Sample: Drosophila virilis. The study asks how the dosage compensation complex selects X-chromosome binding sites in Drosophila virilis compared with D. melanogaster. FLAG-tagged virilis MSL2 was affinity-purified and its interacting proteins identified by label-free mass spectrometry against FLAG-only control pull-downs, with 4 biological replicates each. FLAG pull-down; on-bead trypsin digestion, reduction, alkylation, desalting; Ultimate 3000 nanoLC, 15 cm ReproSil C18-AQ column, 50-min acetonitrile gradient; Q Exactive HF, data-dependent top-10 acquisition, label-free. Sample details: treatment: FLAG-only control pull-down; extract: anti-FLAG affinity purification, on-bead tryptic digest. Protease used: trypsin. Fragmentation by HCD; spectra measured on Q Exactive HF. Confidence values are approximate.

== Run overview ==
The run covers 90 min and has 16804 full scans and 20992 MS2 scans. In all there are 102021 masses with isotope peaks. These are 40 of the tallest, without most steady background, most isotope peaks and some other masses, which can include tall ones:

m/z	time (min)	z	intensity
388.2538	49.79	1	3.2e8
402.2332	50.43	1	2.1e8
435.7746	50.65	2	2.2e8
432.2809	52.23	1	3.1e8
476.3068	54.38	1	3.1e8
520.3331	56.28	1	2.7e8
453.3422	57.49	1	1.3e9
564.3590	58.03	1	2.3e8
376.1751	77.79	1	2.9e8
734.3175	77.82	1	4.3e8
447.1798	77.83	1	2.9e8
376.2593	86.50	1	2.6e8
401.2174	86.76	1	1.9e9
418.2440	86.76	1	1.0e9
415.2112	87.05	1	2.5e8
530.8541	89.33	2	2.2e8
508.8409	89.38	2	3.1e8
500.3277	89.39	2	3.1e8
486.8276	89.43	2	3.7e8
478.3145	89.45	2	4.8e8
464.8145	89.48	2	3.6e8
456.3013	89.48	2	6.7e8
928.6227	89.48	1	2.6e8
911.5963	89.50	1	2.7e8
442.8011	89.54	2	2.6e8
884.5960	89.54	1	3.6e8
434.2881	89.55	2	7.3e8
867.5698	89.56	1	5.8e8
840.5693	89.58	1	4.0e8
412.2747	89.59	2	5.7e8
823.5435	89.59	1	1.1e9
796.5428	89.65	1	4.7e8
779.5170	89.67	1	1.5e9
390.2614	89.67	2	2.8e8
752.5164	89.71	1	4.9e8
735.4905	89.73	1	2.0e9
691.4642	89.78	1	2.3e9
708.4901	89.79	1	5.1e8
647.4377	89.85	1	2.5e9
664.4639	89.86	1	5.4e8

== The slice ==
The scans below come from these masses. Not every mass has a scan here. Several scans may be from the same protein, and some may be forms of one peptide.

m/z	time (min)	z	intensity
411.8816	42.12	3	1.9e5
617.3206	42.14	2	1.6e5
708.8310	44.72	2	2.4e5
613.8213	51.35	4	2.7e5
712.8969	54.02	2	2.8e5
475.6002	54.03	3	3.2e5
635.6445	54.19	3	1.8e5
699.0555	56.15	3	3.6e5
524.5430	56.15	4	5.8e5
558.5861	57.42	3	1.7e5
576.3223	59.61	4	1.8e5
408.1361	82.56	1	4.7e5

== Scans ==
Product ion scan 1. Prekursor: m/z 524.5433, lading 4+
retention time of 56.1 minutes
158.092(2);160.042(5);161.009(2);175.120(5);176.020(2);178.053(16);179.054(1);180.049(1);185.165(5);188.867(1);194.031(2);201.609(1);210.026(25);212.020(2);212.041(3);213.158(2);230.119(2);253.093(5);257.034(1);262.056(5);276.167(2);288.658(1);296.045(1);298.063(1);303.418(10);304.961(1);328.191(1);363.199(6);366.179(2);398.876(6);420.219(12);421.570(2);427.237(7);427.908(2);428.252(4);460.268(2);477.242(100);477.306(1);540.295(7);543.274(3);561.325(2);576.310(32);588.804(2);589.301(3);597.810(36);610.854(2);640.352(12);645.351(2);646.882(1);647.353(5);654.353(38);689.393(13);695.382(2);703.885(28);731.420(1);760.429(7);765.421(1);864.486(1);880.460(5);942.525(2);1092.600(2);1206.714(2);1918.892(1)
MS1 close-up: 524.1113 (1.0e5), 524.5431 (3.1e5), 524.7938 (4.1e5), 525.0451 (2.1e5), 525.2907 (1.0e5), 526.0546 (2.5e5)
Fragment annotation: 477.242 = y5; 654.353 = b12++; 597.810 = b11++; 576.310 = y6; 703.885 = b13++; 689.393 = y7; 420.219 = y4; 760.429 = b14++; 540.295 = b10++; 398.876 = b11+++; 363.199 = y3; 175.120 = y1; 253.093 = internal HD; 185.165 = internal IV-CO; 428.252 = b4; 589.301 = b11-NH3++; 543.274 = b5; 276.167 = y2; 366.179 = internal IHD; 213.158 = internal IV; 942.525 = b9; 645.351 = b12-H2O++; 588.804 = b11-H2O++; 158.092 = y1-NH3; 230.119 = y5-H2O++; 288.658 = y6++; 201.609 = y4-H2O++
Interpretation: DAKLDKSAIHDIVLVGGSTR [99%]
Source protein: Heat shock 70 kDa protein cognate 4 (Dvir\GJ23202, B4LZZ9)

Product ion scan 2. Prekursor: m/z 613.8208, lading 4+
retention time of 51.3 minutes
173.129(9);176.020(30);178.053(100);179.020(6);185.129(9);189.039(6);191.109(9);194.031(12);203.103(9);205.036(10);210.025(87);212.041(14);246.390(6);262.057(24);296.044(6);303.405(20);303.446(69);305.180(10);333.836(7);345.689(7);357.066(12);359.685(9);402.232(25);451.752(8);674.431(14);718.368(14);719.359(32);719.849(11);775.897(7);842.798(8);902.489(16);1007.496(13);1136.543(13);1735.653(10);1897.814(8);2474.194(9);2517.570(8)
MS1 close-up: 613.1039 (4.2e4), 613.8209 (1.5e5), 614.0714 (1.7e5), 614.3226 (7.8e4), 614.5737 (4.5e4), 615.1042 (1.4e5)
Fragment annotation: 719.359 = y12++; 902.489 = b8; 185.129 = b2; 775.897 = y13++
Interpretation: ALSFIEQLIEFLFEMPSPANR [25%]
Source protein: ubiquitinyl hydrolase 1 (Dvir\GJ23566, B4LW28), if the peptide is right

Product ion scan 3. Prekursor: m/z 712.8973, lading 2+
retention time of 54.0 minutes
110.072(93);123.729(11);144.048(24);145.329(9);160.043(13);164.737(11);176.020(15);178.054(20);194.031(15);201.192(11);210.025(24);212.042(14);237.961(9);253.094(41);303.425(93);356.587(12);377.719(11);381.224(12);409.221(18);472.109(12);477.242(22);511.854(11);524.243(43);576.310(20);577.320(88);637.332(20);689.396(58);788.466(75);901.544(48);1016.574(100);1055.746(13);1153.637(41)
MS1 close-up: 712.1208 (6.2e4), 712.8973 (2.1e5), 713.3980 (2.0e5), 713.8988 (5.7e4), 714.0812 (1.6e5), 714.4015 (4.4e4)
Compared with scan 1, the neutral mass is about 670.36 Da lighter. Recurring here: scan 1's y5, y6 and y7.
Fragment annotation: 1016.574 = y10; 110.072 = immonium H; 577.320 = y11++; 788.466 = y8; 689.396 = y7; 901.544 = y9; 524.243 = b5; 1153.637 = y11; 253.094 = internal HD; 477.242 = y5; 637.332 = b6; 576.310 = y6; 409.221 = b4; 381.224 = a4
Interpretation: SAIHDIVLVGGSTR [99%]
Source protein: Heat shock 70 kDa protein cognate 4 (Dvir\GJ23202, B4LZZ9)

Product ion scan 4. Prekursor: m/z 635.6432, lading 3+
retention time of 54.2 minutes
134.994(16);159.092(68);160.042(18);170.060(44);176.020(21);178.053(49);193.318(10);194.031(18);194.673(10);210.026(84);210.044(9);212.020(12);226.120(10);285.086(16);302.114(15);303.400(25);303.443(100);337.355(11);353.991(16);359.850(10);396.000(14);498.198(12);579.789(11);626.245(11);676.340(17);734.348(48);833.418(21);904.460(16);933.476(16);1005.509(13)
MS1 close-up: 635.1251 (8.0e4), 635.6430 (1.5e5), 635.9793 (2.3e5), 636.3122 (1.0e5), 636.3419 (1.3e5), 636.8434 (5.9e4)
Fragment annotation: 159.092 = immonium W; 734.348 = y6; 833.418 = y7; 904.460 = y8; 302.114 = b2; 1005.509 = y9; 498.198 = b4-NH3
Interpretation: WDVNQKETAVNMDNIK [90%]
Source protein: Parafibromin (Dvir\GJ10306, B4M451)

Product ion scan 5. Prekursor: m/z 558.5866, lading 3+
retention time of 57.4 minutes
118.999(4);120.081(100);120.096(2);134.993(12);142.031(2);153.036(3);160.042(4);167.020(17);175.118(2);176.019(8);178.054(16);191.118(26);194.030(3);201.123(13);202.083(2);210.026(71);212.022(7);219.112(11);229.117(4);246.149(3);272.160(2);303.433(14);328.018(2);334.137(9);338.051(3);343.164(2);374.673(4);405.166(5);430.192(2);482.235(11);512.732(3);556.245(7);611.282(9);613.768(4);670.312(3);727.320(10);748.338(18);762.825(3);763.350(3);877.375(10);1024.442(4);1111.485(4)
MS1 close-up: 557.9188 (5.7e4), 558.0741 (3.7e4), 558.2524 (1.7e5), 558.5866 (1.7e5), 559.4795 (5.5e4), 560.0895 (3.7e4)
Fragment annotation: 120.081 = immonium F; 191.118 = a2; 748.338 = y6; 201.123 = internal DL-CO; 219.112 = b2; 482.235 = y4; 877.375 = y7; 727.320 = y12++; 611.282 = y5; 334.137 = b3; 556.245 = y9++; 229.117 = internal DL; 1024.442 = y8; 1111.485 = y9; 374.673 = y6++; 512.732 = y8++; 762.825 = y13++; 175.118 = y1; 430.192 = y7-H2O++; 202.083 = internal NS
Interpretation: FADLNSFEHEYGSR selected as M+2 [99%]
Source protein: Protein no-on-transient A (Dvir\nonA, B4M1S7)

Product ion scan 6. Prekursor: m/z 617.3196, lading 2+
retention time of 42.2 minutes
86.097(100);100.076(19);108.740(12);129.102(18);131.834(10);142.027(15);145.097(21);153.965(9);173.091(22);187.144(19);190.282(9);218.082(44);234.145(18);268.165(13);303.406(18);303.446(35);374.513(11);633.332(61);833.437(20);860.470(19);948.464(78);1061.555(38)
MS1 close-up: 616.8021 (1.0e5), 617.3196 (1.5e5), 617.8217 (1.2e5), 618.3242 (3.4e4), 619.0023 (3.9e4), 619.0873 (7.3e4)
Fragment annotation: 86.097 = immonium L/I; 948.464 = y8; 1061.555 = y9; 173.091 = b2; 145.097 = a2; 833.437 = y7; 129.102 = y1-H2O; 234.145 = y2; 268.165 = b3-H2O
Interpretation: ATLDEDNLKSK [90%]
Source protein: Heat shock 70 kDa protein cognate 4 (Dvir\GJ23202, B4LZZ9)

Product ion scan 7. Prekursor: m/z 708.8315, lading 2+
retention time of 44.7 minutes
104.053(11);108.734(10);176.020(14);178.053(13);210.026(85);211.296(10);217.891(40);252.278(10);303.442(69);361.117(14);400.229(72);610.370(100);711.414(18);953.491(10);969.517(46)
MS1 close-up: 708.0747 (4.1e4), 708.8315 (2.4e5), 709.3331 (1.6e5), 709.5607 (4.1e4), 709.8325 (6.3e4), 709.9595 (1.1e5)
Fragment annotation: 610.370 = y5; 400.229 = y3; 969.517 = y9; 711.414 = y6; 361.117 = b3; 104.053 = immonium M
Interpretation: MDNSGNSTPLPQR [90%]
Source protein: Protein no-on-transient A (Dvir\nonA, B4M1S7)

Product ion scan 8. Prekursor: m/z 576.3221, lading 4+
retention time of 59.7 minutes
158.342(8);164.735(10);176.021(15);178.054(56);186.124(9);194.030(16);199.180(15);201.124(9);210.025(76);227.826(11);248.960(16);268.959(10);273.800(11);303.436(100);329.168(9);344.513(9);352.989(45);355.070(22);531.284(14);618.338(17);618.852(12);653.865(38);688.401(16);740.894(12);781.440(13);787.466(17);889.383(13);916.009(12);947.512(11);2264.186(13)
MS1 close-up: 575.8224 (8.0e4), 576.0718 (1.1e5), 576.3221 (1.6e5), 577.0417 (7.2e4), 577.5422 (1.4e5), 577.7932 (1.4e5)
Fragment annotation: 653.865 = y12++; 787.466 = y7; 618.338 = y11++; 199.180 = a2; 531.284 = y5; 781.440 = y15++; 916.009 = y18++
Interpretation: IINEPTAAAIAYGLDKKAVGER selected as M+2 [90%]
Source protein: Heat shock 70 kDa protein cognate 4 (Dvir\GJ23202, B4LZZ9)

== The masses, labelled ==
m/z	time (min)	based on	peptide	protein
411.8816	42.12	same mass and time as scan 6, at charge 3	ATLDEDNLKSK	Heat shock 70 kDa protein cognate 4 (B4LZZ9)
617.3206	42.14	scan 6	ATLDEDNLKSK	Heat shock 70 kDa protein cognate 4 (B4LZZ9)
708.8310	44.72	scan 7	MDNSGNSTPLPQR	Dvir\nonA
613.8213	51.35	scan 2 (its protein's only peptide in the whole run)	ALSFIEQLIEFLFEMPSPANR (only a guess)	ubiquitinyl hydrolase 1 (B4LW28), if the peptide is right (rests on one peptide)
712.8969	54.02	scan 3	SAIHDIVLVGGSTR	Heat shock 70 kDa protein cognate 4 (B4LZZ9)
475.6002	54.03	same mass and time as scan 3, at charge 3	SAIHDIVLVGGSTR	Heat shock 70 kDa protein cognate 4 (B4LZZ9)
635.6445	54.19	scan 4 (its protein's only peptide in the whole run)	WDVNQKETAVNMDNIK	Parafibromin (B4M451) (rests on one peptide)
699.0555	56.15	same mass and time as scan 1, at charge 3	DAKLDKSAIHDIVLVGGSTR	Heat shock 70 kDa protein cognate 4 (B4LZZ9)
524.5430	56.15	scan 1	DAKLDKSAIHDIVLVGGSTR	Heat shock 70 kDa protein cognate 4 (B4LZZ9)
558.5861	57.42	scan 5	FADLNSFEHEYGSR selected as M+2	Dvir\nonA
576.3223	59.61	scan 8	IINEPTAAAIAYGLDKKAVGER selected as M+2	Heat shock 70 kDa protein cognate 4 (B4LZZ9)
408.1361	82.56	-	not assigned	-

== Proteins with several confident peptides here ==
- Scans 1, 3, 6 and 8: 4 peptides of Heat shock 70 kDa protein cognate 4 (Dvir\GJ23202, B4LZZ9). These scans cover residues 172-193, 323-342 and 551-561 of its 652 residues.
- Scans 5 and 7: 2 peptides of Protein no-on-transient A (Dvir\nonA, B4M1S7). These scans cover residues 7-19 and 471-484 of its 699 residues.